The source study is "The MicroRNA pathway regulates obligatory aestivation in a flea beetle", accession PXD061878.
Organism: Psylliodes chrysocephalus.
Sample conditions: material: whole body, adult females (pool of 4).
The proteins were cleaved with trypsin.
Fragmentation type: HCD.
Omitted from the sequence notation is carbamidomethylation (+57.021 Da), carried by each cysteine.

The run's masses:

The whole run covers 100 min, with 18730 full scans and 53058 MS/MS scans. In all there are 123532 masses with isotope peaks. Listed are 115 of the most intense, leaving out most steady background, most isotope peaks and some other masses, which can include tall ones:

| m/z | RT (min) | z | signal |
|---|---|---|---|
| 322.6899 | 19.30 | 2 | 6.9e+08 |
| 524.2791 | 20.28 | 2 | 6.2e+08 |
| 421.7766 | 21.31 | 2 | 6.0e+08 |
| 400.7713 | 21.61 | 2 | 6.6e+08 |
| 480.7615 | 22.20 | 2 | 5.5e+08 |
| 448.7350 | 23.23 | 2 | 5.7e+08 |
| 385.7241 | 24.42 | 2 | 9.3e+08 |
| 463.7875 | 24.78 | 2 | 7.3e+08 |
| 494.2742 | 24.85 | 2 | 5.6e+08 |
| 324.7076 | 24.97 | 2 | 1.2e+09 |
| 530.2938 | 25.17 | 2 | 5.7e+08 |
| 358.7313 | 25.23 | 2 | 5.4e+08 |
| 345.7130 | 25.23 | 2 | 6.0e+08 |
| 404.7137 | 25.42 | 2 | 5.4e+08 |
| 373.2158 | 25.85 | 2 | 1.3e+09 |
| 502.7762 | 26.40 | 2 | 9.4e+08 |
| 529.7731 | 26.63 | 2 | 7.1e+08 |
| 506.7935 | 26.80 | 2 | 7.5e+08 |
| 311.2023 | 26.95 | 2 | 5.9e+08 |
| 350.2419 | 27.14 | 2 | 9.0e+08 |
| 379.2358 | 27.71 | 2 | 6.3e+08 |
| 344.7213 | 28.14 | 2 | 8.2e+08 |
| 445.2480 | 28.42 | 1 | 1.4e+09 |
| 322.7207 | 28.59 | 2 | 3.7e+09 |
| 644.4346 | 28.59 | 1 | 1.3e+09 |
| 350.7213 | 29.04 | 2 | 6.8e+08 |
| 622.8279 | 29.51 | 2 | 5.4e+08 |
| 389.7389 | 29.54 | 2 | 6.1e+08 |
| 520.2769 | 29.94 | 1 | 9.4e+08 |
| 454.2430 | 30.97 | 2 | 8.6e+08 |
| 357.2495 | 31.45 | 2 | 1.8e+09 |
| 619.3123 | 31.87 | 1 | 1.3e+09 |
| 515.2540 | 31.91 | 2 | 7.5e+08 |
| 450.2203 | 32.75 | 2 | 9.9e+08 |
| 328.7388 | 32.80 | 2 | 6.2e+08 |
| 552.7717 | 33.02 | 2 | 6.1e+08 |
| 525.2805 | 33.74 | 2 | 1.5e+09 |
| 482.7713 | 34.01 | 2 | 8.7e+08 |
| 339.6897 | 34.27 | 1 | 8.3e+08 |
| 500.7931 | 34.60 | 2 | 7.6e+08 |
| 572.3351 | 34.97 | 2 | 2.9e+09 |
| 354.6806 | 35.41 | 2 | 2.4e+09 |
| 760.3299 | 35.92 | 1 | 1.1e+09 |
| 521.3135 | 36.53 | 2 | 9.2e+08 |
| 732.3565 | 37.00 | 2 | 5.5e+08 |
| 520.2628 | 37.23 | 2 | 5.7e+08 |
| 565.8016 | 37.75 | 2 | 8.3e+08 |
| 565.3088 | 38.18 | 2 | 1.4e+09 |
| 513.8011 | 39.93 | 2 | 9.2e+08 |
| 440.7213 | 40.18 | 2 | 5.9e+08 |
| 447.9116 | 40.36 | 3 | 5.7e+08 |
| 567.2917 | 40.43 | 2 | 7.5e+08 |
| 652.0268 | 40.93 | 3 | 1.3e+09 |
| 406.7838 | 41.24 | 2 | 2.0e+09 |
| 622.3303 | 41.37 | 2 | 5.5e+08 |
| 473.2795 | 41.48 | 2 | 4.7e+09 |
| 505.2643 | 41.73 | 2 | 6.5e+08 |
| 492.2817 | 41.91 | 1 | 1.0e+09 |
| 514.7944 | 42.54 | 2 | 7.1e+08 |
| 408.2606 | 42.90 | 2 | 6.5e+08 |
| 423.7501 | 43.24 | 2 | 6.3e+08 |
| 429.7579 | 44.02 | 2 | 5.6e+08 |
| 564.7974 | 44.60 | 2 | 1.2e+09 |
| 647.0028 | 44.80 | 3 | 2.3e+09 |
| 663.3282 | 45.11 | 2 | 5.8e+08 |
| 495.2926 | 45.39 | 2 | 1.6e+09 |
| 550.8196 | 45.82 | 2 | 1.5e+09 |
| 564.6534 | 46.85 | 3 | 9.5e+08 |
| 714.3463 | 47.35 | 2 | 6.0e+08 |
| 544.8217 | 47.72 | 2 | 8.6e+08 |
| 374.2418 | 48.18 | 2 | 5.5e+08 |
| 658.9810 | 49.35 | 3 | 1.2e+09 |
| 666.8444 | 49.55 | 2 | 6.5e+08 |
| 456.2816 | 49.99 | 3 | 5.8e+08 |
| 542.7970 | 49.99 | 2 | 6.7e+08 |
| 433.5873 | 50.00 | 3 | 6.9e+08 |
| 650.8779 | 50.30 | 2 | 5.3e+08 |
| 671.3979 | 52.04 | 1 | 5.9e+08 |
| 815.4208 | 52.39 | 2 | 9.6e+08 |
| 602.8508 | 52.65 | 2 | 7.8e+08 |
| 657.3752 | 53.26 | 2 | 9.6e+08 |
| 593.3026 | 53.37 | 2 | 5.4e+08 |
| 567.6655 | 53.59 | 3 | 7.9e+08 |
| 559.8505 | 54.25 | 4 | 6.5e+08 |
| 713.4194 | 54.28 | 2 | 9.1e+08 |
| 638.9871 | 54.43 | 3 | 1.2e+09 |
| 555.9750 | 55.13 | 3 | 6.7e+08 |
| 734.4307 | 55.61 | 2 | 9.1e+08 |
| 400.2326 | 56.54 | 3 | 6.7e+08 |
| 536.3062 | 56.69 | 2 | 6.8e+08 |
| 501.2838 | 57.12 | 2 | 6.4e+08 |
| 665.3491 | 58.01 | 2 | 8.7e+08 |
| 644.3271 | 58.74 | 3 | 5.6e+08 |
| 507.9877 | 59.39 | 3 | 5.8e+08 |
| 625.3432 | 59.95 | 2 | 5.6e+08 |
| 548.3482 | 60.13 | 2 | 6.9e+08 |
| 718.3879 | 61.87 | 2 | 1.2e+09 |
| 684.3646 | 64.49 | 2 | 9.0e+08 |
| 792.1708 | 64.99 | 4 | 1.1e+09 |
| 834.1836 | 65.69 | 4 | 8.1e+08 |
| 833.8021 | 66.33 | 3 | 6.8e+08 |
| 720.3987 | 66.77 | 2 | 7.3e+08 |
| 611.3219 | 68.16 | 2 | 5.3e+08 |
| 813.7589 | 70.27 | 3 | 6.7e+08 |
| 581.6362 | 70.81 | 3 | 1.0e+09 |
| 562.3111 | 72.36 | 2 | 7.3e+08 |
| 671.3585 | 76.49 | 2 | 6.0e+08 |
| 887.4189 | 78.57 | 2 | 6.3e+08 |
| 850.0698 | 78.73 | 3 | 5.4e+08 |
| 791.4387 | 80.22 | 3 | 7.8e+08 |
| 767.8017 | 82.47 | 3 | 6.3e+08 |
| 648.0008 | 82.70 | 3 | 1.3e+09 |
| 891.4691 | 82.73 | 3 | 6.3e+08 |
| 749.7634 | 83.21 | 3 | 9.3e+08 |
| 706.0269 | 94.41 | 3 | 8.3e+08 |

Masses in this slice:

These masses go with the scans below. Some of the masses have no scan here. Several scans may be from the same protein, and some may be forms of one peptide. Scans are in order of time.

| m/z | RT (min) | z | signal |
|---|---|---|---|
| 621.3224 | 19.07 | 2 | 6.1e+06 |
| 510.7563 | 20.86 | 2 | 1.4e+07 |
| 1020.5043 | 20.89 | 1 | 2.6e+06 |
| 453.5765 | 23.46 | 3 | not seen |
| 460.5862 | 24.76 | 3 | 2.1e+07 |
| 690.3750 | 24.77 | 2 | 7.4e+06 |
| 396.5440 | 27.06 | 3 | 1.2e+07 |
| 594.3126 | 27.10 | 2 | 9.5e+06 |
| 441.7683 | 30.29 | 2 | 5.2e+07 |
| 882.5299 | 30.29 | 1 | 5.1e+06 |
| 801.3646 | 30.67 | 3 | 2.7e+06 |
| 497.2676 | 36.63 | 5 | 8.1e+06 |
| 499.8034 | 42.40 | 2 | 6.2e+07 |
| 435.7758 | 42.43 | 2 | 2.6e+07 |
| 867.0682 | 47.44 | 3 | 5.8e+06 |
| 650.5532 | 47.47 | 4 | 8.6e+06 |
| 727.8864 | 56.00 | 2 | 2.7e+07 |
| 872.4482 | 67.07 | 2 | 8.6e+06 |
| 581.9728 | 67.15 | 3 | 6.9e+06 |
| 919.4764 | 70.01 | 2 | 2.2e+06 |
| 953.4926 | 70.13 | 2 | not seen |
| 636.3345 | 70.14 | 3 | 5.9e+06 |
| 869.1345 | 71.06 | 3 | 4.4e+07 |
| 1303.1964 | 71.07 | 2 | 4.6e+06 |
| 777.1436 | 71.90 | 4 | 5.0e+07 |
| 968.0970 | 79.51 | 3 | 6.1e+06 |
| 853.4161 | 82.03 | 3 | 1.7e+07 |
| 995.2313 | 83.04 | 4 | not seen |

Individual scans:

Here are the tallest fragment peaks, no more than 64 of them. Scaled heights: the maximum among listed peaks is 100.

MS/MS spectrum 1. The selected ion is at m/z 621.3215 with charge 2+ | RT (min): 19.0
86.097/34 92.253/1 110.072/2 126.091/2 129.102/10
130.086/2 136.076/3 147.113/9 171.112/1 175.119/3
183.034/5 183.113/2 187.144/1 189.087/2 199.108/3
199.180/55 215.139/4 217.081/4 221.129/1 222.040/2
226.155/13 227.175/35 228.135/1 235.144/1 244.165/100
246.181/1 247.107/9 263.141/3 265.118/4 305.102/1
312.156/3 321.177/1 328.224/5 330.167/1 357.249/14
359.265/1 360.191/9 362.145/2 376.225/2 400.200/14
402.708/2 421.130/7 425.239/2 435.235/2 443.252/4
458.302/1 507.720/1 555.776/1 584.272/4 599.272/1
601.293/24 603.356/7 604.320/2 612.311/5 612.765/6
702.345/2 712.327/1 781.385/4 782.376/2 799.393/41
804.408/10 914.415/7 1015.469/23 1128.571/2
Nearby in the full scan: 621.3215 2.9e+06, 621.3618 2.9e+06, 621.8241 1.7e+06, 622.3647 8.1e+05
Peak assignments: 147.11 [y1 +K]; 601.29 [y5]; 702.35 [y6 +T]; 799.39 [y7 +P]; 400.20 [y7 2+]; 914.42 [y8 +D]; 1015.47 [y9 +T]; 227.18 [b2 +IL]; 328.22 [b3 +T]; 443.25 [b4 +D]; 129.10 [y1-H2O]; 130.09 [y1-NH3]; 584.27 [y5-NH3]; 781.39 [y7-H2O]; 782.38 [y7-NH3]; 555.78 [y10-H2O 2+]; 425.24 [b4-H2O]; 199.18 [a2]; 612.31 [prec-H2O 2+]; 171.11 [internal-PT-CO]; 187.14 [internal-LT-CO]; 189.09 [internal-TD-CO]; 199.11 [internal-PT]; 215.14 [internal-LT]; 217.08 [internal-TD]; 312.16 [internal-LTD-H2O]; 330.17 [internal-LTD]; 86.10 [imm(L/I)]
Shortlist:
* ILTDPTPNNEK | 99%

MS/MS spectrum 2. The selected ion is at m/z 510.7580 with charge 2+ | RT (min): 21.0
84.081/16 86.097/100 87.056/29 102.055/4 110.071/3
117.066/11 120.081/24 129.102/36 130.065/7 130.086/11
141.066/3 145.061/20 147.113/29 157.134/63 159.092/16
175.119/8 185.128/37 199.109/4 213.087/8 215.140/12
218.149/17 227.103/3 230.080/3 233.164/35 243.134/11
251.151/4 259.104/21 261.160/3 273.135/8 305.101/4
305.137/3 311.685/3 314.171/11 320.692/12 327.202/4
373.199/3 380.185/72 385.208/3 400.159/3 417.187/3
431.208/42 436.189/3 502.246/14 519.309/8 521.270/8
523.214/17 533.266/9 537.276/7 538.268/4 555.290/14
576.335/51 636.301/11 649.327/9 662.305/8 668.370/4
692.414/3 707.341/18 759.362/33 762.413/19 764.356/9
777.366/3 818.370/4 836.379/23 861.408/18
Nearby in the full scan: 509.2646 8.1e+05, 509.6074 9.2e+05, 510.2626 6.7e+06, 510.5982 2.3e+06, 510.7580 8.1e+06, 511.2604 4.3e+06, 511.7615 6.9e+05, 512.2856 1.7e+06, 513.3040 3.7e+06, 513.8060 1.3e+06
Peak assignments: 147.11 [y1 +K]; 436.19 [y3 +CE]; 523.21 [y4 +S]; 636.30 [y5 +L]; 707.34 [y6 +A]; 836.38 [y7 +E]; 185.13 [b2 +AL]; 314.17 [b3 +E]; 385.21 [b4 +A]; 129.10 [y1-H2O]; 130.09 [y1-NH3]; 818.37 [y7-H2O]; 157.13 [a2]; 502.25 [prec-NH3 2+]; 84.08 [imm(K-NH3)]; 86.10 [imm(L/I)]; 102.06 [imm(E)]
Shortlist:
* ALEALSCEK | 90%

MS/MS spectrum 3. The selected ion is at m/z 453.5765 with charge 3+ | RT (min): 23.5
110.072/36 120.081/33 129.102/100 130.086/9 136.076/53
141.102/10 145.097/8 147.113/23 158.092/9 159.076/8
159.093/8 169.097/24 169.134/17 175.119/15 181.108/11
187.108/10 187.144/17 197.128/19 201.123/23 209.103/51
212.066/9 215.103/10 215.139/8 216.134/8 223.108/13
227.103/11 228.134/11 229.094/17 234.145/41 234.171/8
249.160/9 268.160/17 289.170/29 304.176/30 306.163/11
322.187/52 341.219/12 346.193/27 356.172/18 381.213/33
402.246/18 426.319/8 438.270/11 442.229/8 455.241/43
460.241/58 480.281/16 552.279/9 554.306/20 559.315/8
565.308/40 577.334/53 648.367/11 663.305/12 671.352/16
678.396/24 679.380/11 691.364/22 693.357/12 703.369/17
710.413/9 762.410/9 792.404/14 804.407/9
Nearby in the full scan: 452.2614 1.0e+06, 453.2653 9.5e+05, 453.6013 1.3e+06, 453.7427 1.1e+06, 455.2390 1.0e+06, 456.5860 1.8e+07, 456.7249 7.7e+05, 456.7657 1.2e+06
Peak assignments: 147.11 [y1 +K]; 234.15 [y2 +S]; 460.24 [y4 +PE]; 559.32 [y5 +V]; 703.37 [y7 +GS]; 804.41 [y8 +T]; 209.10 [b2 +HA]; 356.17 [b3 +F]; 455.24 [b4 +V]; 554.31 [b5 +V]; 129.10 [y1-H2O]; 130.09 [y1-NH3]; 216.13 [y2-H2O]; 442.23 [y4-H2O]; 181.11 [a2]; 110.07 [imm(H)]; 120.08 [imm(F)]
Shortlist:
* HAFVVTGSVPESK at M+1 | 99%

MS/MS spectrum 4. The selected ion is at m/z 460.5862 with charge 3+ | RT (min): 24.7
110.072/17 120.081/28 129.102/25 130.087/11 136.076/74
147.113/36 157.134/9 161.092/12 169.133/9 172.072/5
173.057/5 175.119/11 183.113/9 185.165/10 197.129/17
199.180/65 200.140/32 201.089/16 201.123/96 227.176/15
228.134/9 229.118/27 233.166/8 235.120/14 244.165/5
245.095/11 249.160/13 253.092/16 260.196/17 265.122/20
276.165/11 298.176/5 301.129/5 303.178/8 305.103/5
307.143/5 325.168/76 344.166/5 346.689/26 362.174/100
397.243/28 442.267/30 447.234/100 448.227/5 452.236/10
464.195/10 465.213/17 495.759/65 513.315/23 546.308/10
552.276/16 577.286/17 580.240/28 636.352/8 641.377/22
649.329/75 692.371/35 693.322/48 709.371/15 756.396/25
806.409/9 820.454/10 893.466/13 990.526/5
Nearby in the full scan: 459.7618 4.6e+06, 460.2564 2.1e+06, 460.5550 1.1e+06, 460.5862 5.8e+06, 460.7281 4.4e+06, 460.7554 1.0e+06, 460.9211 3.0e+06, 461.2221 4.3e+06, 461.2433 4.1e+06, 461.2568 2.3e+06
Peak assignments: 175.12 [y1 +R]; 303.18 [y3 +AG]; 513.32 [y5 +PL]; 641.38 [y6 +Q]; 756.40 [y7 +D]; 893.47 [y8 +H]; 447.23 [y8 2+]; 990.53 [y9 +P]; 495.76 [y9 2+]; 577.29 [y10 2+ +Y]; 227.18 [b2 +II]; 199.18 [a2]; 110.07 [imm(H)]; 136.08 [imm(Y)]
Shortlist:
* IIYPHDQPLAGR | 99%

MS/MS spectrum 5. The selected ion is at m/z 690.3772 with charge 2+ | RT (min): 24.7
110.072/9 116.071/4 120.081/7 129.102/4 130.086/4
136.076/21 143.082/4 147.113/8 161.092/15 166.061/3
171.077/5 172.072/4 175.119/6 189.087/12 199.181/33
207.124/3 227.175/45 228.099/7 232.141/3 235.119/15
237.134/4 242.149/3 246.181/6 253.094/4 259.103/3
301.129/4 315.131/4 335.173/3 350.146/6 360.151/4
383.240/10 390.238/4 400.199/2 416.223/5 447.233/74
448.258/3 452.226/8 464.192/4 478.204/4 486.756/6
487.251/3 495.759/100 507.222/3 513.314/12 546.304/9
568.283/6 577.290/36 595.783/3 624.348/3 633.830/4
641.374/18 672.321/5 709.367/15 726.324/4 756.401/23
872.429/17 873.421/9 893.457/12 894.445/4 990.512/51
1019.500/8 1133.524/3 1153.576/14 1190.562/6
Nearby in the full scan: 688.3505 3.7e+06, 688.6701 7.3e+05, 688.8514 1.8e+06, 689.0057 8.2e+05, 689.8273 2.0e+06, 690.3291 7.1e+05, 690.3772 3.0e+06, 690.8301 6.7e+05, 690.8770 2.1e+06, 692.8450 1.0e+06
The same neutral mass as scan 4, at another charge and at about the same time. Recurring here: that scan's y5, y6, y7, y8, y8 2+, y9, y9 2+ and y10 2+.
Peak assignments: 175.12 [y1 +R]; 232.14 [y2 +G]; 513.31 [y5 +PLA]; 641.37 [y6 +Q]; 756.40 [y7 +D]; 893.46 [y8 +H]; 447.23 [y8 2+]; 990.51 [y9 +P]; 495.76 [y9 2+]; 1153.58 [y10 +Y]; 577.29 [y10 2+]; 633.83 [y11 2+ +I]; 227.18 [b2 +II]; 390.24 [b3 +Y]; 624.35 [b5 +PH]; 486.76 [y9-H2O 2+]; 487.25 [y9-NH3 2+]; 568.28 [y10-H2O 2+]; 199.18 [a2]; 207.12 [internal-PH-CO]; 235.12 [internal-PH]; 242.15 [internal-LAG]; 253.09 [internal-HD]; 350.15 [internal-PHD]; 478.20 [internal-PHDQ]; 110.07 [imm(H)]; 136.08 [imm(Y)]
Shortlist:
* IIYPHDQPLAGR | 99%

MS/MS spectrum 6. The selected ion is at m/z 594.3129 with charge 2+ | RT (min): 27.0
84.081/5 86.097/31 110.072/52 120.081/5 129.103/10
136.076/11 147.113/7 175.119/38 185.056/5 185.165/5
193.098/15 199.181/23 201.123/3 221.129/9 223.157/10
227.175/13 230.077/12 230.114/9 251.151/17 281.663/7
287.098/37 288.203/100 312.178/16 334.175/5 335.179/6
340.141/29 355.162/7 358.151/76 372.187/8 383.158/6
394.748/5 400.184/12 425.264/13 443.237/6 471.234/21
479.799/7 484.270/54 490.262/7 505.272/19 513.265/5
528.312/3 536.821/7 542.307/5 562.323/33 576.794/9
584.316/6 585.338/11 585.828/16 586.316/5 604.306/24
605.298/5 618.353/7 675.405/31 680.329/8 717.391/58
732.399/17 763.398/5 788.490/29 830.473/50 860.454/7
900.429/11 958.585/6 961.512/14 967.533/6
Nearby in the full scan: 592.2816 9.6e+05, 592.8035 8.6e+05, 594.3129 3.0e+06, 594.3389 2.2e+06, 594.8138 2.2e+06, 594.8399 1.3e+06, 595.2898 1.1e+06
Peak assignments: 175.12 [y1 +R]; 288.20 [y2 +L]; 490.26 [y4 +SD]; 604.31 [y5 +N]; 717.39 [y6 +L]; 830.47 [y7 +L]; 967.53 [y8 +H]; 484.27 [y8 2+]; 358.15 [b3 +GYH]; 471.23 [b4 +L]; 584.32 [b5 +L]; 900.43 [b8 +NSD]; 340.14 [b3-H2O]; 193.10 [a2]; 443.24 [a4]; 223.16 [internal-HL-CO]; 251.15 [internal-HL]; 86.10 [imm(L/I)]; 110.07 [imm(H)]; 136.08 [imm(Y)]
Shortlist:
* GYHLLNSDLR | 99%
Likely interfering peptide: LLTQNISAATR (2+), giving 227.18 [b2]; 505.27 [y5]; 618.35 [y6]; 732.40 [y7]; 860.45 [y8]; 961.51 [y9]

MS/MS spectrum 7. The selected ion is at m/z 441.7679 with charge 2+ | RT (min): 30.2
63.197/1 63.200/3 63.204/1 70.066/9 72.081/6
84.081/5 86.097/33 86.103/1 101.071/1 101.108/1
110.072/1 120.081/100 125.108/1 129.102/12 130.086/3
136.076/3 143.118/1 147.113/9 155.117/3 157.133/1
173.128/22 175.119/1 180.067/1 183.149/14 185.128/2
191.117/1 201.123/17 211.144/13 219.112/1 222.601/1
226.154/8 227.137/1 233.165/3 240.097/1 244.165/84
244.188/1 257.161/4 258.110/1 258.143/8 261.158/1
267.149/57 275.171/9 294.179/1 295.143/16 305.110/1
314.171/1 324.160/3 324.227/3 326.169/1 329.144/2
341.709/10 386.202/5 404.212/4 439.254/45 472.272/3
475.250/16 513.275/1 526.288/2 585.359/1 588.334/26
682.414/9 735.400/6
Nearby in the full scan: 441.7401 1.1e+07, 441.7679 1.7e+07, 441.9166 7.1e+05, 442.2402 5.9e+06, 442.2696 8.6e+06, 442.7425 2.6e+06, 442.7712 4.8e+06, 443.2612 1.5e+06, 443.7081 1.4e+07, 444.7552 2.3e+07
Peak assignments: 147.11 [y1 +K]; 244.17 [y2 +P]; 472.27 [y4 +LD]; 585.36 [y5 +I]; 682.41 [y6 +P]; 341.71 [y6 2+]; 201.12 [b2 +LS]; 129.10 [y1-H2O]; 130.09 [y1-NH3]; 226.15 [y2-H2O]; 227.14 [y2-NH3]; 173.13 [a2]; 324.23 [internal-PIL]; 326.17 [internal-LDP]; 439.25 [internal-PILD]; 70.07 [imm(P)]; 84.08 [imm(K-NH3)]; 86.10 [imm(L/I)]; 101.11 [imm(K)]
Shortlist:
* LSPILDPK | 99%

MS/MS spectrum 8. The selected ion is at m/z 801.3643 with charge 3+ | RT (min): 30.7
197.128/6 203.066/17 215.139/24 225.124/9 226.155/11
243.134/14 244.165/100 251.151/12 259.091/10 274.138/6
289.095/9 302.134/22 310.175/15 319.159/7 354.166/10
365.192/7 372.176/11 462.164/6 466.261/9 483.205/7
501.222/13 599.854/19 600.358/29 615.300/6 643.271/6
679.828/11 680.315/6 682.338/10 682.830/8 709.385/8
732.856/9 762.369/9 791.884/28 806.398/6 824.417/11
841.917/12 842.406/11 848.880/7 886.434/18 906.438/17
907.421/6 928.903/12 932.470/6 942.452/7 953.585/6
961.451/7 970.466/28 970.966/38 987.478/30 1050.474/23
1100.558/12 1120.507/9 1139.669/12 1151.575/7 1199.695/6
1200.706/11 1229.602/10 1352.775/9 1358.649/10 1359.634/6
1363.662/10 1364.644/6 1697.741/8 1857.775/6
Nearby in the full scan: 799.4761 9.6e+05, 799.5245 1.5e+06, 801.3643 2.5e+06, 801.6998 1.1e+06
Peak assignments: 244.17 [y2 +PK]; 886.43 [y8]; 1151.58 [y10 +HK]; 1363.66 [y12 +PD]; 682.34 [y12 2+]; 732.86 [y13 2+ +T]; 806.40 [y14 2+ +F]; 841.92 [y15 2+ +A]; 906.44 [y16 2+ +E]; 970.47 [y18 2+ +GA]; 1050.47 [y19 2+ +C]; 203.07 [b2 +SD]; 302.13 [b3 +V]; 462.16 [b4 +C]; 928.90 [b17 2+]; 226.16 [y2-H2O]; 961.45 [y18-H2O 2+]; 274.14 [a3]; 289.10 [internal-CGA]; 643.27 [internal-PIMGED]; 970.97 [y18 2+ M+1]
Shortlist:
* SDVCGAEAFTPDHKPIMGEDPK at M+1 | 99%

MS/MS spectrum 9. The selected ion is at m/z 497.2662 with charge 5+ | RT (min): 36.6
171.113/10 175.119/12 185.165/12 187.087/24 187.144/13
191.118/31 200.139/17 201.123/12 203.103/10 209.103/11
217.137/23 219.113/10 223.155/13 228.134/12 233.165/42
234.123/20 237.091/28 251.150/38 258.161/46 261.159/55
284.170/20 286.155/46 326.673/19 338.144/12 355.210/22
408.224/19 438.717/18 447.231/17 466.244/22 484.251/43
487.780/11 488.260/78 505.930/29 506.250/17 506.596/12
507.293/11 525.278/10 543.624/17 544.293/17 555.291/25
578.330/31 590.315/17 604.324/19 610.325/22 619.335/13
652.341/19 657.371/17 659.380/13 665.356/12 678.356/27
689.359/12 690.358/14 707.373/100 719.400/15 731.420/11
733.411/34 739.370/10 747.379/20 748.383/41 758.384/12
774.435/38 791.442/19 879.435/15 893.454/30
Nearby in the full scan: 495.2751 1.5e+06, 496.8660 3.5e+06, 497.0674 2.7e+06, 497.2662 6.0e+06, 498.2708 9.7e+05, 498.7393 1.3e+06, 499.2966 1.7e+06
Peak assignments: 284.17 [y2 +HK]; 355.21 [y3 +A]; 484.25 [y4 +E]; 555.29 [y5 +A]; 652.34 [y6 +P]; 326.67 [y6 2+]; 739.37 [y7 +S]; 251.15 [b2 +LH]; 525.28 [b9 2+]; 758.38 [b13 2+]; 505.93 [b13 3+]; 543.62 [b14 3+ +I]; 610.33 [b16 3+ +IS]; 466.24 [y4-H2O]; 707.37 [y13-H2O 2+]; 223.16 [a2]; 338.14 [internal-EAH]
Shortlist:
* LHTLGHYLNLESHIISPAEAHK at M+2 | 85%

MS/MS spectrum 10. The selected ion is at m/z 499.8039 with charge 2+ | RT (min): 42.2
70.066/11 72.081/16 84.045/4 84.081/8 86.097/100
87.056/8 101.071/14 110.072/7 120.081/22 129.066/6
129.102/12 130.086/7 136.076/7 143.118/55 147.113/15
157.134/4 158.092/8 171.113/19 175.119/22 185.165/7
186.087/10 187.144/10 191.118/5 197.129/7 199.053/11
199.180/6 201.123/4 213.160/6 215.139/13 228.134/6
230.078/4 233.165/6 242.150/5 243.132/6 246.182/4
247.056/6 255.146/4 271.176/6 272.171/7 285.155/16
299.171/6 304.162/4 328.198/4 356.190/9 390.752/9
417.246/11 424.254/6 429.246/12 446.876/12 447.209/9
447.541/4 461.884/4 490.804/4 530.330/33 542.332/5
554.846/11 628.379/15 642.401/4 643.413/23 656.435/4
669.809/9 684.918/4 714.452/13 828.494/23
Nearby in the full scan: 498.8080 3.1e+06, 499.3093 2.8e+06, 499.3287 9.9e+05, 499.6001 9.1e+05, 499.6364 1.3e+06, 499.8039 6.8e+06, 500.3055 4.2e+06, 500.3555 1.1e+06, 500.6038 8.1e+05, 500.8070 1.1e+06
Peak assignments: 175.12 [y1 +R]; 304.16 [y2 +E]; 417.25 [y3 +L]; 530.33 [y4 +L]; 643.41 [y5 +I]; 714.45 [y6 +A]; 828.49 [y7 +N]; 171.11 [b2 +GI]; 285.16 [b3 +N]; 356.19 [b4 +A]; 158.09 [y1-NH3]; 143.12 [a2]; 328.20 [a4]; 186.09 [internal-NA]; 215.14 [internal-LE-CO]; 228.13 [internal-IN]; 243.13 [internal-LE]; 299.17 [internal-INA]; 84.05 [imm(E-H2O)]; 86.10 [imm(L/I)]; 87.06 [imm(N)]
Shortlist:
* GINAILLER | 99%

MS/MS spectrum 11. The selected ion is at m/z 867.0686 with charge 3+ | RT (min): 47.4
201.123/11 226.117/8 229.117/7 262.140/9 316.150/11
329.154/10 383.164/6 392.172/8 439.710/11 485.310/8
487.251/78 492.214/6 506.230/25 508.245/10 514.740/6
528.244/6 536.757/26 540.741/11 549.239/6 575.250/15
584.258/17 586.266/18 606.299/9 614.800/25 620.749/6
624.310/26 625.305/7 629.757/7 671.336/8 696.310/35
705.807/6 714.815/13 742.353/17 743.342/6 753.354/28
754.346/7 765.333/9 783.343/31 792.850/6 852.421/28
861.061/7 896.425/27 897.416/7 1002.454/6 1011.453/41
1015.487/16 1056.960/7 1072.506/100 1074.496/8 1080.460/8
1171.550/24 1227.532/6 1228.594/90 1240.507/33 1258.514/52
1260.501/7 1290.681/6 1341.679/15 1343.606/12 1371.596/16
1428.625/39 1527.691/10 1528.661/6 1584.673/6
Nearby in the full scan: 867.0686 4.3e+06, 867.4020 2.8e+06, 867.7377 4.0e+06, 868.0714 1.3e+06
Peak assignments: 262.14 [y2 +DK]; 487.25 [y4 +PQ]; 624.31 [y5 +H]; 753.35 [y6 +E]; 852.42 [y7 +V]; 1015.49 [y8 +Y]; 508.25 [y8 2+]; 1072.51 [y9 +G]; 536.76 [y9 2+]; 1228.59 [y11 +GV]; 614.80 [y11 2+]; 1341.68 [y12 +I]; 671.34 [y12 2+]; 329.15 [b3 +RGD]; 492.21 [b4 +Y]; 549.24 [b5 +G]; 696.31 [b6 +F]; 783.34 [b7 +S]; 392.17 [b7 2+]; 896.43 [b8 +L]; 1011.45 [b9 +D]; 506.23 [b9 2+]; 1258.51 [b11 +CS]; 629.76 [b11 2+]; 1371.60 [b12 +I]; 1428.63 [b13 +G]; 714.82 [b13 2+]; 1527.69 [b14 +V]; 606.30 [y5-H2O]; 528.24 [y9-NH3 2+]; 765.33 [b7-H2O]; 383.16 [b7-H2O 2+]; 439.71 [b8-H2O 2+]; 1240.51 [b11-H2O]; 705.81 [b13-H2O 2+]; 1343.61 [a12]; 861.06 [prec-H2O 3+]; 201.12 [internal-SL]; 226.12 [internal-PQ]; 229.12 [internal-LD]; 316.15 [internal-SLD]
Shortlist:
* RGDYGFSLDCSIGVGYVEHPQDK | 99%

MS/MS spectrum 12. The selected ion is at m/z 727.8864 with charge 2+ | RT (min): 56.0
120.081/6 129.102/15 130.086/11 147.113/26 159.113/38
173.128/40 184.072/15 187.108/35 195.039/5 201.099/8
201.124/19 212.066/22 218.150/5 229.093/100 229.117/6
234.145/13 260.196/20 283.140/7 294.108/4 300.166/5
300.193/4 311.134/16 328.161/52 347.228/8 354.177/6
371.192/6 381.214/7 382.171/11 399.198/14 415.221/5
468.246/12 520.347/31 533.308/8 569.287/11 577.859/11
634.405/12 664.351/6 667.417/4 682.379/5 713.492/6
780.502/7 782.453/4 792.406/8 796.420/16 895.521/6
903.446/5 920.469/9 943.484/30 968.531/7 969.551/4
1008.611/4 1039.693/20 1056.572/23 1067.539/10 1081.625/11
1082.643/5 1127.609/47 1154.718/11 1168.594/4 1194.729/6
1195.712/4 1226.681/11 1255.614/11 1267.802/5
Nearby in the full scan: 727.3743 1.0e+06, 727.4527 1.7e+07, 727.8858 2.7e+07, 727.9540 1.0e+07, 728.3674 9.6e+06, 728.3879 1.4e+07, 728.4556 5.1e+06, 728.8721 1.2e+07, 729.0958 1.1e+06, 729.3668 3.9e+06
Peak assignments: 147.11 [y1 +K]; 218.15 [y2 +A]; 381.21 [y3 +Y]; 468.25 [y4 +S]; 569.29 [y5 +T]; 682.38 [y6 +L]; 796.42 [y7 +N]; 943.48 [y8 +F]; 1056.57 [y9 +L]; 1127.61 [y10 +A]; 1226.68 [y11 +V]; 229.09 [b2 +NN]; 328.16 [b3 +V]; 399.20 [b4 +A]; 129.10 [y1-H2O]; 130.09 [y1-NH3]; 201.12 [y2-NH3]; 212.07 [b2-NH3]; 311.13 [b3-NH3]; 382.17 [b4-NH3]; 201.10 [a2]; 300.17 [a3]; 120.08 [imm(F)]
Shortlist:
* NNVALFNLTSYAK | 99%

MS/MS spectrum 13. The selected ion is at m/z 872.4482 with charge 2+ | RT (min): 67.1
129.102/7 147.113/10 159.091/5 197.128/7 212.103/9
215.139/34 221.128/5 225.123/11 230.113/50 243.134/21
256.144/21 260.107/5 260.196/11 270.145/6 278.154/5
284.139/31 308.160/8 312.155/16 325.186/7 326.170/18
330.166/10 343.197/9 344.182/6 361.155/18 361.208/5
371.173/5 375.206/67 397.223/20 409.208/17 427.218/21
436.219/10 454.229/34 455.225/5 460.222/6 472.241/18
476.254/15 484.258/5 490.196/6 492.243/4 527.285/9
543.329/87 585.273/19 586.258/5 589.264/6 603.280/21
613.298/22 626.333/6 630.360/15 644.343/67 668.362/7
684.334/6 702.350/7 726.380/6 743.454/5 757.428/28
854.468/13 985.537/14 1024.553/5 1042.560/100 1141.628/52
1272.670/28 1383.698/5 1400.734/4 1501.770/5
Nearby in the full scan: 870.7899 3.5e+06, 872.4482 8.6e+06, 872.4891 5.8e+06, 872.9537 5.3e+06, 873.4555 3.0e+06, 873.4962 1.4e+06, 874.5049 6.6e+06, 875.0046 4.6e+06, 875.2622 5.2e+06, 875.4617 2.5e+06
Peak assignments: 147.11 [y1 +K]; 278.15 [y2 +M]; 375.21 [y3 +P]; 476.25 [y4 +T]; 644.34 [y6 +PA]; 757.43 [y7 +L]; 985.54 [y9 +LD]; 1042.56 [y10 +G]; 1141.63 [y11 +V]; 1272.67 [y12 +M]; 1400.73 [y13 +Q]; 1501.77 [y14 +T]; 243.13 [b2 +EI]; 344.18 [b3 +T]; 472.24 [b4 +Q]; 603.28 [b5 +M]; 702.35 [b6 +V]; 129.10 [y1-H2O]; 626.33 [y6-H2O]; 1024.55 [y10-H2O]; 1383.70 [y13-NH3]; 225.12 [b2-H2O]; 326.17 [b3-H2O]; 454.23 [b4-H2O]; 585.27 [b5-H2O]; 586.26 [b5-NH3]; 684.33 [b6-H2O]; 215.14 [a2]; 212.10 [internal-TQ-H2O]; 230.11 [internal-TQ]; 260.11 [internal-QM]; 270.15 [internal-PAT]; 325.19 [internal-ITQ-H2O]; 343.20 [internal-ITQ]; 361.16 [internal-TQM]; 460.22 [internal-TQMV]
Shortlist:
* EITQMVGLDLPATPMK | 90%

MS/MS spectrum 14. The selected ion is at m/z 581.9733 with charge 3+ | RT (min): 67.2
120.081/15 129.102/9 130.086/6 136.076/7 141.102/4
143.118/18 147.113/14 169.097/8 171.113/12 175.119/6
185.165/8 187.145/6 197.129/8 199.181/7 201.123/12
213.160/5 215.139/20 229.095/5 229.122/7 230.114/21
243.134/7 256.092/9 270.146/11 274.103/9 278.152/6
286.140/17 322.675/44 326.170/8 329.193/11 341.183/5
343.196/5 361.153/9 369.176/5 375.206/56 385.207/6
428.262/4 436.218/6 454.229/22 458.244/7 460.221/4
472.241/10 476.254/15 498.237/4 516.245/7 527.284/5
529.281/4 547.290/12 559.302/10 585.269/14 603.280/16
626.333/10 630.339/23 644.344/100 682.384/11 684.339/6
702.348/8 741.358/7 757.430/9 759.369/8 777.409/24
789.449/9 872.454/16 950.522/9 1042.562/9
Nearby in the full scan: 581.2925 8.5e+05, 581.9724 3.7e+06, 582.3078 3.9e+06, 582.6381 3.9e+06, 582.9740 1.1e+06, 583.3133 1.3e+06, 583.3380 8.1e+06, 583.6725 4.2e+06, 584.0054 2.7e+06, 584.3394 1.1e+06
Same neutral mass as scan 13, in a different charge state and at about the same time. The peaks in common include that scan's b6, y1, y2, y3, y4, y6, y7 and y10.
Peak assignments: 147.11 [y1 +K]; 278.15 [y2 +M]; 375.21 [y3 +P]; 476.25 [y4 +T]; 547.29 [y5 +A]; 644.34 [y6 +P]; 322.68 [y6 2+]; 757.43 [y7 +L]; 1042.56 [y10 +GLD]; 243.13 [b2 +EI]; 472.24 [b4 +TQ]; 603.28 [b5 +M]; 702.35 [b6 +V]; 759.37 [b7 +G]; 872.45 [b8 +L]; 129.10 [y1-H2O]; 130.09 [y1-NH3]; 458.24 [y4-H2O]; 529.28 [y5-H2O]; 626.33 [y6-H2O]; 326.17 [b3-H2O]; 454.23 [b4-H2O]; 585.27 [b5-H2O]; 684.34 [b6-H2O]; 741.36 [b7-H2O]; 215.14 [a2]; 141.10 [internal-PA-CO]; 143.12 [internal-GL-CO]; 169.10 [internal-PA]; 171.11 [internal-GL]; 230.11 [internal-TQ]; 270.15 [internal-PAT]; 286.14 [internal-GLD]; 343.20 [internal-ITQ]; 361.15 [internal-TQM]; 385.21 [internal-VGLD]; 460.22 [internal-TQMV]; 498.24 [internal-PATPM]
Shortlist:
* EITQMVGLDLPATPMK | 99%

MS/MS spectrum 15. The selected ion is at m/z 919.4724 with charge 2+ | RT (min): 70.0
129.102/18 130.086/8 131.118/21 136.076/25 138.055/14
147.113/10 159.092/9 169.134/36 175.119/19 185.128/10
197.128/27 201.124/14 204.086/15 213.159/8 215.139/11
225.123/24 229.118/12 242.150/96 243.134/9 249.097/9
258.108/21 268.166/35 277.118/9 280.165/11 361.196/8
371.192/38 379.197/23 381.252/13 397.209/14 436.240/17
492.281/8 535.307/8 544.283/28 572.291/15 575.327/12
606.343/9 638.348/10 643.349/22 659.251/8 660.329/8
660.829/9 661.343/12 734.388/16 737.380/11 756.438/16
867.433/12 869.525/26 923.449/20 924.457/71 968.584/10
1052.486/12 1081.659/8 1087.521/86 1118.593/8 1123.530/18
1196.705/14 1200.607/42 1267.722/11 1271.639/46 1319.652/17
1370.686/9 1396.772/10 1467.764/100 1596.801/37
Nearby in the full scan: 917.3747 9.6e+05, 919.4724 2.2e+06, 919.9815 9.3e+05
Peak assignments: 175.12 [y1 +R]; 361.20 [y2 +W]; 575.33 [y4 +TI]; 867.43 [y6 +YE]; 924.46 [y7 +G]; 1087.52 [y8 +Y]; 1200.61 [y9 +L]; 1271.64 [y10 +A]; 1467.76 [y12 +PV]; 734.39 [y12 2+]; 1596.80 [y13 +E]; 242.15 [b2 +LQ]; 371.19 [b3 +E]; 638.35 [b6 +PVA]; 225.12 [b2-NH3]; 169.13 [internal-PV-CO]; 185.13 [internal-AL]; 197.13 [internal-PV]; 215.14 [internal-TI]; 258.11 [internal-QE]; 268.17 [internal-PVA]; 381.25 [internal-PVAL]; 397.21 [internal-EPVA]; 136.08 [imm(Y)]; 159.09 [imm(W)]
Shortlist:
* LQEPVALYGYETIWR | 90%

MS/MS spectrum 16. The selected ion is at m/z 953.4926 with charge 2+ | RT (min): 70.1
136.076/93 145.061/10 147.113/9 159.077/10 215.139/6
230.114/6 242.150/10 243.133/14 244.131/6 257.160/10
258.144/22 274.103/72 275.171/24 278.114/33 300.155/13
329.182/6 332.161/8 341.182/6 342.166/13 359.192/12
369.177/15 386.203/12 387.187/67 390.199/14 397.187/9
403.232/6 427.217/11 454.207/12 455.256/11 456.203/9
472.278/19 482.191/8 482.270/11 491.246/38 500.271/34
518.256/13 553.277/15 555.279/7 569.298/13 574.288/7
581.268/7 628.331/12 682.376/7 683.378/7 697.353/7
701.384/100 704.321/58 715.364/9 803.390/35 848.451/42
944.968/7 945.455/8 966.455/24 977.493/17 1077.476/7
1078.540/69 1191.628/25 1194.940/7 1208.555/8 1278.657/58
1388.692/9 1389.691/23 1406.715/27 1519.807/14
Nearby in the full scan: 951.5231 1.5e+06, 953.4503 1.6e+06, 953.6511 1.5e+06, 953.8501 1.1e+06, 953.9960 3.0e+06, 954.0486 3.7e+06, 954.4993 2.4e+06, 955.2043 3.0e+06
Peak assignments: 147.11 [y1 +K]; 275.17 [y2 +Q]; 390.20 [y3 +D]; 491.25 [y4 +T]; 701.38 [y6 +PI]; 848.45 [y7 +F]; 977.49 [y8 +E]; 1078.54 [y9 +T]; 1191.63 [y10 +I]; 1278.66 [y11 +S]; 1406.72 [y12 +Q]; 1519.81 [y13 +L]; 145.06 [b2 +SG]; 274.10 [b3 +E]; 387.19 [b4 +L]; 500.27 [b5 +L]; 628.33 [b6 +Q]; 715.36 [b7 +S]; 257.16 [y2-H2O]; 258.14 [y2-NH3]; 683.38 [y6-H2O]; 1389.69 [y12-NH3]; 369.18 [b4-H2O]; 697.35 [b7-H2O]; 359.19 [a4]; 472.28 [a5]; 215.14 [internal-IT]; 242.15 [internal-LQ]; 243.13 [internal-EL]; 300.16 [internal-GEL]; 329.18 [internal-LQS]; 427.22 [internal-PITD]; 555.28 [internal-PITDQ]
Shortlist:
* SGELLQSITEFPITDQK | 99%

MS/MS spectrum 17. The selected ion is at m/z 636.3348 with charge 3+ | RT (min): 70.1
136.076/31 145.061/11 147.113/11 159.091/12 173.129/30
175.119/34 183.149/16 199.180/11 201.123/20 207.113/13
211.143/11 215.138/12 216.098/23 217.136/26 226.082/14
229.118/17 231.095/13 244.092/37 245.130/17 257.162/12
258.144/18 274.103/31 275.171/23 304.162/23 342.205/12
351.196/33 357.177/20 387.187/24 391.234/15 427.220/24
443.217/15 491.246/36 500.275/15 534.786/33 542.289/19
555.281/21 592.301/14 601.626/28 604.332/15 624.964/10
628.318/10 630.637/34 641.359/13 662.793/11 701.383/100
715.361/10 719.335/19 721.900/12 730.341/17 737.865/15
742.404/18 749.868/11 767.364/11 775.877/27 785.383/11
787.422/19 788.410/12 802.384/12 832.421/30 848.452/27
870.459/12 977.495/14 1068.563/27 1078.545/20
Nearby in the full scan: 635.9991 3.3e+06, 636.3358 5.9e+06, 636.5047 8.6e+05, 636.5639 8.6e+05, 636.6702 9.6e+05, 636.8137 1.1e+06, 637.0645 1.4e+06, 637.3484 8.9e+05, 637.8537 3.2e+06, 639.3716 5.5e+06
Peak assignments: 147.11 [y1 +K]; 275.17 [y2 +Q]; 491.25 [y4 +TD]; 604.33 [y5 +I]; 701.38 [y6 +P]; 351.20 [y6 2+]; 848.45 [y7 +F]; 977.50 [y8 +E]; 1078.55 [y9 +T]; 145.06 [b2 +SG]; 274.10 [b3 +E]; 387.19 [b4 +L]; 500.28 [b5 +L]; 715.36 [b7 +QS]; 257.16 [y2-H2O]; 258.14 [y2-NH3]; 427.22 [internal-PITD]; 555.28 [internal-PITDQ]
Shortlist:
* SGELLQSITEFPITDQK at M+1 | 99%

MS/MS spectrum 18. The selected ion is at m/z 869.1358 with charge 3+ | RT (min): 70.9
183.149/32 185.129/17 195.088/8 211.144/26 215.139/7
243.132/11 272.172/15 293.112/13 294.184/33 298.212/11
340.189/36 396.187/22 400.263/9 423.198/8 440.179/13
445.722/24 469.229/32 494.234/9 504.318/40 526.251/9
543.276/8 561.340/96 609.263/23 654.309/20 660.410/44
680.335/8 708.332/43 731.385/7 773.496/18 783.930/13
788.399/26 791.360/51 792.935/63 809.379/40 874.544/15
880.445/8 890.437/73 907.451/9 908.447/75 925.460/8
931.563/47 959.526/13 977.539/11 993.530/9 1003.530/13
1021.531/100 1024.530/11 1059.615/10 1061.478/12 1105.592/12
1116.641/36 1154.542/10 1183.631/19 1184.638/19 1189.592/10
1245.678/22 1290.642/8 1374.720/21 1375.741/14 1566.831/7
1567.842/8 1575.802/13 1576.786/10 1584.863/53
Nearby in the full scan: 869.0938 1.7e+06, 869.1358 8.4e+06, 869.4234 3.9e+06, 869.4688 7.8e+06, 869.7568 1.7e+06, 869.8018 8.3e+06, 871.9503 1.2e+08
Peak assignments: 294.18 [y2 +FK]; 504.32 [y4 +PI]; 561.34 [y5 +G]; 660.41 [y6 +V]; 773.50 [y7 +L]; 874.54 [y8 +T]; 931.56 [y9 +G]; 1059.62 [y10 +Q]; 1116.64 [y11 +G]; 1245.68 [y12 +E]; 1374.72 [y13 +E]; 1584.86 [y15 +PL]; 792.94 [y15 2+]; 195.09 [b2 +GH]; 423.20 [b4 +VE]; 494.23 [b5 +A]; 609.26 [b6 +D]; 708.33 [b7 +V]; 809.38 [b8 +T]; 908.45 [b9 +V]; 1021.53 [b10 +I]; 1567.84 [y15-NH3]; 783.93 [y15-H2O 2+]; 396.19 [b8-H2O 2+]; 890.44 [b9-H2O]; 445.72 [b9-H2O 2+]; 1003.53 [b10-H2O]; 680.34 [a7]; 993.53 [a10]; 183.15 [internal-IP-CO]; 211.14 [internal-IP]; 215.14 [internal-TL]; 243.13 [internal-LE]; 340.19 [internal-PLE]; 469.23 [internal-PLEE]; 526.25 [internal-PLEEG]; 654.31 [internal-PLEEGQ]
Shortlist:
* GHVEADVTVIPLEEGQGTLVGPIFK | 99%

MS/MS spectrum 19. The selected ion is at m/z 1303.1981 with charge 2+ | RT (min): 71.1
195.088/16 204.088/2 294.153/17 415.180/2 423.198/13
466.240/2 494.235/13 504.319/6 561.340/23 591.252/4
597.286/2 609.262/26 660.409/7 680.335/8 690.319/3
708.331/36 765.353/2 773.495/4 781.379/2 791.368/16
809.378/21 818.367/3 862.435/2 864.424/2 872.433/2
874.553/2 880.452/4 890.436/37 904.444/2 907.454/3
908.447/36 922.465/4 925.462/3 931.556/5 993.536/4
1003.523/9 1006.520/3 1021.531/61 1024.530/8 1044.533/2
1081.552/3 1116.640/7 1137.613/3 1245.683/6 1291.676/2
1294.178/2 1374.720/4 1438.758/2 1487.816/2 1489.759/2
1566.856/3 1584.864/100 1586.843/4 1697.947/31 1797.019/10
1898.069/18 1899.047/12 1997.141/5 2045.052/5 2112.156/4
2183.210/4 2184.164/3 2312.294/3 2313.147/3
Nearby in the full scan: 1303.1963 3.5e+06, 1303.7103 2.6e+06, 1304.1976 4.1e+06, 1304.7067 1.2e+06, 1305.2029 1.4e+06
Same neutral mass as scan 18, in a different charge state and at about the same time. Recurring here: scan 18's y5, y6, y7, y9, y11, y12, y13 and y15.
Peak assignments: 504.32 [y4]; 561.34 [y5 +G]; 660.41 [y6 +V]; 773.50 [y7 +L]; 931.56 [y9 +GT]; 1116.64 [y11 +GQ]; 1245.68 [y12 +E]; 1374.72 [y13 +E]; 1487.82 [y14 +L]; 1584.86 [y15 +P]; 1697.95 [y16 +I]; 1797.02 [y17 +V]; 1898.07 [y18 +T]; 1997.14 [y19 +V]; 2112.16 [y20 +D]; 2183.21 [y21 +A]; 195.09 [b2 +GH]; 294.15 [b3 +V]; 423.20 [b4 +E]; 494.24 [b5 +A]; 609.26 [b6 +D]; 708.33 [b7 +V]; 809.38 [b8 +T]; 908.45 [b9 +V]; 1021.53 [b10 +I]; 1489.76 [b14]; 2045.05 [b20]; 1566.86 [y15-H2O]; 591.25 [b6-H2O]; 690.32 [b7-H2O]; 791.37 [b8-H2O]; 890.44 [b9-H2O]; 1003.52 [b10-H2O]; 466.24 [a5]; 680.34 [a7]; 781.38 [a8]; 880.45 [a9]; 993.54 [a10]; 415.18 [internal-VEAD]
Shortlist:
* GHVEADVTVIPLEEGQGTLVGPIFK | 99%

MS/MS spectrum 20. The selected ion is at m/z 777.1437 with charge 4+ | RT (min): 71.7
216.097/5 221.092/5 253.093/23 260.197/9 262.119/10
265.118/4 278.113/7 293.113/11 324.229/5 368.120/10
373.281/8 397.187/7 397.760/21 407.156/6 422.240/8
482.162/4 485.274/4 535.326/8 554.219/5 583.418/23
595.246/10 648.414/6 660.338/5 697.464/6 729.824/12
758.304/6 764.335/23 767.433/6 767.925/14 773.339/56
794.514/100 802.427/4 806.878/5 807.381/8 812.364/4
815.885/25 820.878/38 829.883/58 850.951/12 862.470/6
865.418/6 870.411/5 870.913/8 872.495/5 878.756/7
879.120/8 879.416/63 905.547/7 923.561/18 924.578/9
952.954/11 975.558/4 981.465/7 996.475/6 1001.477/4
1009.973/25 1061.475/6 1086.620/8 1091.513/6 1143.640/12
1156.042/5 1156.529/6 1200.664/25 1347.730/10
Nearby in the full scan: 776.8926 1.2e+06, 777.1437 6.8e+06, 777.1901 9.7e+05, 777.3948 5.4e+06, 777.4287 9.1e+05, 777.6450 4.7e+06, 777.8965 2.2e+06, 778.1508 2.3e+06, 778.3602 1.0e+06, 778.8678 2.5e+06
Peak assignments: 260.20 [y2 +LK]; 373.28 [y3 +L]; 583.42 [y5 +PI]; 697.46 [y6 +N]; 794.51 [y7 +P]; 397.76 [y7 2+]; 923.56 [y8 +E]; 1086.62 [y9 +Y]; 1143.64 [y10 +G]; 1200.66 [y11 +G]; 1347.73 [y12 +F]; 253.09 [b2 +DH]; 368.12 [b3 +D]; 482.16 [b5 +GG]; 595.25 [b6 +L]; 758.30 [b7 +Y]; 1061.48 [b9 +FR]; 729.82 [b13 2+]; 773.34 [b14 2+ +S]; 829.88 [b15 2+ +I]; 879.42 [b16 2+ +V]; 952.95 [b17 2+ +F]; 981.47 [b18 2+ +G]; 1009.97 [b19 2+ +G]; 1091.51 [b20 2+ +Y]; 905.55 [y8-H2O]; 764.34 [b14-H2O 2+]; 820.88 [b15-H2O 2+]; 870.41 [b16-H2O 2+]; 221.09 [internal-GY]; 262.12 [internal-FGG]; 265.12 [internal-YE-CO]; 278.11 [internal-GGY]; 293.11 [internal-YE]; 324.23 [internal-PIL]; 407.16 [internal-GGYE]; 422.24 [internal-PNPI]; 535.33 [internal-PNPIL]; 870.91 [b16-H2O 2+ M+1]
Shortlist:
* DHDGGLYFRPQGDSIVFGGYEPNPILLK at M+1 | 99%

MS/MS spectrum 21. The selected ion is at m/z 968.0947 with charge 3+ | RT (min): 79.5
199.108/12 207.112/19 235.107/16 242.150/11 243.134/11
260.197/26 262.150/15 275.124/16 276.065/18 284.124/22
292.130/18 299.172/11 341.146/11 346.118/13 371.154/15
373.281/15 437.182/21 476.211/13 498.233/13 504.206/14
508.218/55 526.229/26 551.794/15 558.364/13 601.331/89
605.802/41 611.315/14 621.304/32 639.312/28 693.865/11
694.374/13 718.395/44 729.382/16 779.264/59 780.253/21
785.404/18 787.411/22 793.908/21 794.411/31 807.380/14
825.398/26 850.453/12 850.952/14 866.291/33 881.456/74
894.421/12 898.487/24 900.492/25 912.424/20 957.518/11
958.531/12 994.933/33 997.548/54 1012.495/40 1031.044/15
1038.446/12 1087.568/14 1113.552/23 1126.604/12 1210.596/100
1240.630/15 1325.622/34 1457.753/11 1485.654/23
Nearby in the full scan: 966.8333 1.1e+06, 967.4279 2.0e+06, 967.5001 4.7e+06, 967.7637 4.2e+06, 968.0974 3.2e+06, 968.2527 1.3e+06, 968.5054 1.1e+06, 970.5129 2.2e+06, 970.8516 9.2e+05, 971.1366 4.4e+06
Peak assignments: 260.20 [y2 +IK]; 373.28 [y3 +L]; 558.36 [y5 +NA]; 718.40 [y6 +C]; 881.46 [y7 +Y]; 1012.50 [y8 +M]; 1113.55 [y9 +T]; 1210.60 [y10 +P]; 605.80 [y10 2+]; 1325.62 [y11 +D]; 1485.65 [y12 +C]; 994.93 [y17 2+]; 1038.45 [y18 2+ +S]; 235.11 [b2 +SF]; 526.23 [b5 +YGA]; 639.31 [b6 +L]; 825.40 [b7 +W]; 912.42 [b8 +S]; 498.23 [y8-NH3 2+]; 437.18 [b4-H2O]; 508.22 [b5-H2O]; 621.30 [b6-H2O]; 807.38 [b7-H2O]; 894.42 [b8-H2O]; 207.11 [a2]; 611.32 [a6]; 199.11 [internal-PT]; 242.15 [internal-GAL]; 276.07 [internal-CD]; 284.12 [internal-PAD]; 292.13 [internal-YGA]; 299.17 [internal-NAL]; 341.15 [internal-PADG]; 346.12 [internal-CNA]; 371.15 [internal-SPAD]; 504.21 [internal-PADGY]
Shortlist:
* SFYGALWSPADGYCDPTMYCNALIK at M+2 | 99%

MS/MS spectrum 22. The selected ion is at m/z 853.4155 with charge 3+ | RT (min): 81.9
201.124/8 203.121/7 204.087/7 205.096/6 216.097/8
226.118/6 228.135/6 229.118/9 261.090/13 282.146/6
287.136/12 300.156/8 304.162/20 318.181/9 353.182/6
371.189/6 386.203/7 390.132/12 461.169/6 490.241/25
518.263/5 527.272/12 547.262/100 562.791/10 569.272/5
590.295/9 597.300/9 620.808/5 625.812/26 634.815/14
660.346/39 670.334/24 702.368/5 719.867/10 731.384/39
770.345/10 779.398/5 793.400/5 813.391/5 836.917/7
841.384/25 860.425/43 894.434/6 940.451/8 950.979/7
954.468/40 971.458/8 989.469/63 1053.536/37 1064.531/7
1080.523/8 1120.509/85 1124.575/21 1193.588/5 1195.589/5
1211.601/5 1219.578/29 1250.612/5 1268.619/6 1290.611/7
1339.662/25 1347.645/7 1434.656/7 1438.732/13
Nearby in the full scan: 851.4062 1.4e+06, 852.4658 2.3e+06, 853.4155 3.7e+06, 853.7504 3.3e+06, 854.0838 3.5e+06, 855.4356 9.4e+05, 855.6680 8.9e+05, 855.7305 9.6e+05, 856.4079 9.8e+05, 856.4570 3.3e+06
Peak assignments: 304.16 [y2 +ER]; 490.24 [y3 +W]; 547.26 [y4 +G]; 660.35 [y5 +L]; 731.38 [y6 +A]; 860.43 [y7 +E]; 989.47 [y8 +E]; 1120.51 [y9 +M]; 1219.58 [y10 +V]; 1290.61 [y11 +A]; 1347.65 [y12 +G]; 1434.66 [y13 +S]; 229.12 [b2 +ID]; 770.35 [b6]; 841.38 [b7 +A]; 954.47 [b8 +L]; 1053.54 [b9 +V]; 527.27 [b9 2+]; 1124.58 [b10 +A]; 562.79 [b10 2+]; 1211.60 [b11 +S]; 1268.62 [b12 +G]; 634.82 [b12 2+]; 1339.66 [b13 +A]; 670.33 [b13 2+]; 1438.73 [b14 +V]; 719.87 [b14 2+]; 287.14 [y2-NH3]; 971.46 [y8-H2O]; 518.26 [b9-H2O 2+]; 1193.59 [b11-H2O]; 597.30 [b11-H2O 2+]; 1250.61 [b12-H2O]; 625.81 [b12-H2O 2+]; 201.12 [a2]; 813.39 [a7]; 216.10 [internal-ASG]; 228.14 [internal-GAV]; 261.09 [internal-ME]; 390.13 [internal-MEE]; 461.17 [internal-MEEA]
Shortlist:
* IDQFHEALVASGAVMEEALGWER | 99%

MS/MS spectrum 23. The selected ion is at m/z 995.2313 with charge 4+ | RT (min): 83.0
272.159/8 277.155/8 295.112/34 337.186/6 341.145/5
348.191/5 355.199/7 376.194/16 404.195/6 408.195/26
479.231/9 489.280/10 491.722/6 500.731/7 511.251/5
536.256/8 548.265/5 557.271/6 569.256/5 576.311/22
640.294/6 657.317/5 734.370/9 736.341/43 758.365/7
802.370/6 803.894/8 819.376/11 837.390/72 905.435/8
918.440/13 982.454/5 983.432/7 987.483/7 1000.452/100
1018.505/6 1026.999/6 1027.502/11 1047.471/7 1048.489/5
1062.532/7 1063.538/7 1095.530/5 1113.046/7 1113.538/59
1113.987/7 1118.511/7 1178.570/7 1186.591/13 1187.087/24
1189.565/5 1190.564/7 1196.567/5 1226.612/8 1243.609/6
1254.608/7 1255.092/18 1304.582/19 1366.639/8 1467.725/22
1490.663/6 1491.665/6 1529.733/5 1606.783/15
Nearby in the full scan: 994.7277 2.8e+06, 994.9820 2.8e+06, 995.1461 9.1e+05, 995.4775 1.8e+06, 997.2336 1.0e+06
Peak assignments: 376.19 [y3 +NSR]; 489.28 [y4 +L]; 576.31 [y5 +S]; 736.34 [y6 +C]; 837.39 [y7 +T]; 1000.45 [y8 +Y]; 500.73 [y8 2+]; 1113.54 [y9 +I]; 557.27 [y9 2+]; 1226.61 [y10 +I]; 1467.73 [y13 +PGS]; 734.37 [y13 2+]; 1027.00 [y18 2+]; 1062.53 [y19 2+ +A]; 1113.05 [y20 2+ +T]; 1186.59 [y21 2+ +F]; 295.11 [b2 +MY]; 408.20 [b3 +L]; 479.23 [b4 +A]; 536.26 [b5 +G]; 819.38 [b8 +PDA]; 918.44 [b9 +V]; 1047.47 [b10 +E]; 1118.51 [b11 +A]; 1189.57 [b12 +A]; 1304.58 [b13 +D]; 1490.66 [b14 +W]; 1254.61 [b23 2+]; 982.45 [y8-H2O]; 983.43 [y8-NH3]; 491.72 [y8-H2O 2+]; 1095.53 [y9-H2O]; 548.27 [y9-H2O 2+]; 1018.51 [y18-NH3 2+]; 1366.64 [b26-NH3 2+]; 277.16 [internal-YL]; 337.19 [internal-KEP-H2O]; 341.15 [internal-AGPD]; 348.19 [internal-YLA]; 355.20 [internal-KEP]; 1027.50 [y18 2+ M+1]; 1187.09 [y21 2+ M+1]; 1190.56 [b12 M+1]; 1491.67 [b14 M+1]
Shortlist:
* MYLAGPDAVEAADWLFTANVDKEPGSIIYTCSLNSR at M+3 | 95%

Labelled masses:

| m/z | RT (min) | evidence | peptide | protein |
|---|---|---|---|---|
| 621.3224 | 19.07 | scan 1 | ILTDPTPNNEK | Sarcosine dehydrogenase (A0A9P0GBV2) |
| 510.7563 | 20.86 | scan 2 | ALEALSCEK | Sarcosine dehydrogenase (A0A9P0GBV2) |
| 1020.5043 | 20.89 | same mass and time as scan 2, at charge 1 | ALEALSCEK | Sarcosine dehydrogenase (A0A9P0GBV2) |
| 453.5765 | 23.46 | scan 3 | HAFVVTGSVPESK at M+1 | Sarcosine dehydrogenase (A0A9P0GBV2) |
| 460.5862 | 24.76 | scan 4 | IIYPHDQPLAGR | Sarcosine dehydrogenase (A0A9P0GBV2) |
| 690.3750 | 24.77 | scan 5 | IIYPHDQPLAGR | Sarcosine dehydrogenase (A0A9P0GBV2) |
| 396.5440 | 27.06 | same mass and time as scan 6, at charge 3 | GYHLLNSDLR | Sarcosine dehydrogenase (A0A9P0GBV2) |
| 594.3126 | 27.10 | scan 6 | GYHLLNSDLR | Sarcosine dehydrogenase (A0A9P0GBV2) |
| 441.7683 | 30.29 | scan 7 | LSPILDPK | Sarcosine dehydrogenase (A0A9P0GBV2) |
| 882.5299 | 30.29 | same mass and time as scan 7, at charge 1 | LSPILDPK | Sarcosine dehydrogenase (A0A9P0GBV2) |
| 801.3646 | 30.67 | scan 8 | SDVCGAEAFTPDHKPIMGEDPK at M+1 | Sarcosine dehydrogenase (A0A9P0GBV2) |
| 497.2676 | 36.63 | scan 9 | LHTLGHYLNLESHIISPAEAHK at M+2 | Sarcosine dehydrogenase (A0A9P0GBV2) |
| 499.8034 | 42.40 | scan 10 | GINAILLER | Sarcosine dehydrogenase (A0A9P0GBV2) |
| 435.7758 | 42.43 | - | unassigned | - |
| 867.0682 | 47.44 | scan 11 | RGDYGFSLDCSIGVGYVEHPQDK | Sarcosine dehydrogenase (A0A9P0GBV2) |
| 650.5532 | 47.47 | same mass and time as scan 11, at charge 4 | RGDYGFSLDCSIGVGYVEHPQDK | Sarcosine dehydrogenase (A0A9P0GBV2) |
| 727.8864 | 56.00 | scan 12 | NNVALFNLTSYAK | Sarcosine dehydrogenase (A0A9P0GBV2) |
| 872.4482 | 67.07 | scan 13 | EITQMVGLDLPATPMK | Sarcosine dehydrogenase (A0A9P0GBV2) |
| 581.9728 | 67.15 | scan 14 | EITQMVGLDLPATPMK | Sarcosine dehydrogenase (A0A9P0GBV2) |
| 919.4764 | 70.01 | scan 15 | LQEPVALYGYETIWR | Sarcosine dehydrogenase (A0A9P0GBV2) |
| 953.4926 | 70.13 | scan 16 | SGELLQSITEFPITDQK | Sarcosine dehydrogenase (A0A9P0GBV2) |
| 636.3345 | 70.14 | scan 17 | SGELLQSITEFPITDQK at M+1 | Sarcosine dehydrogenase (A0A9P0GBV2) |
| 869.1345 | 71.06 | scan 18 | GHVEADVTVIPLEEGQGTLVGPIFK | Sarcosine dehydrogenase (A0A9P0GBV2) |
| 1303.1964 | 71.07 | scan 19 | GHVEADVTVIPLEEGQGTLVGPIFK | Sarcosine dehydrogenase (A0A9P0GBV2) |
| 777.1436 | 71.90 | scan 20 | DHDGGLYFRPQGDSIVFGGYEPNPILLK at M+1 | Sarcosine dehydrogenase (A0A9P0GBV2) |
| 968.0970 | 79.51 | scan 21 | SFYGALWSPADGYCDPTMYCNALIK at M+2 | Sarcosine dehydrogenase (A0A9P0GBV2) |
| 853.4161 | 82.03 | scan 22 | IDQFHEALVASGAVMEEALGWER | Sarcosine dehydrogenase (A0A9P0GBV2) |
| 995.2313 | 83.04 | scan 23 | MYLAGPDAVEAADWLFTANVDKEPGSIIYTCSLNSR at M+3 | Sarcosine dehydrogenase (A0A9P0GBV2) |

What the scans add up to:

- Scans 1, 2, 3, 4, 5, 6, 7, 8, 9, 10, 11, 12, 13, 14, 15, 16, 17, 18, 19, 20, 21, 22 and 23: 19 peptides of Sarcosine dehydrogenase (PSYICH_LOCUS4877, A0A9P0GBV2). These scans cover residues 59-67, 136-190, 208-218, 245-273, 280-307, 345-366, 437-448, 452-474, 533-606, 656-672, 733-751, 794-808 and 818-840 of its 894 residues.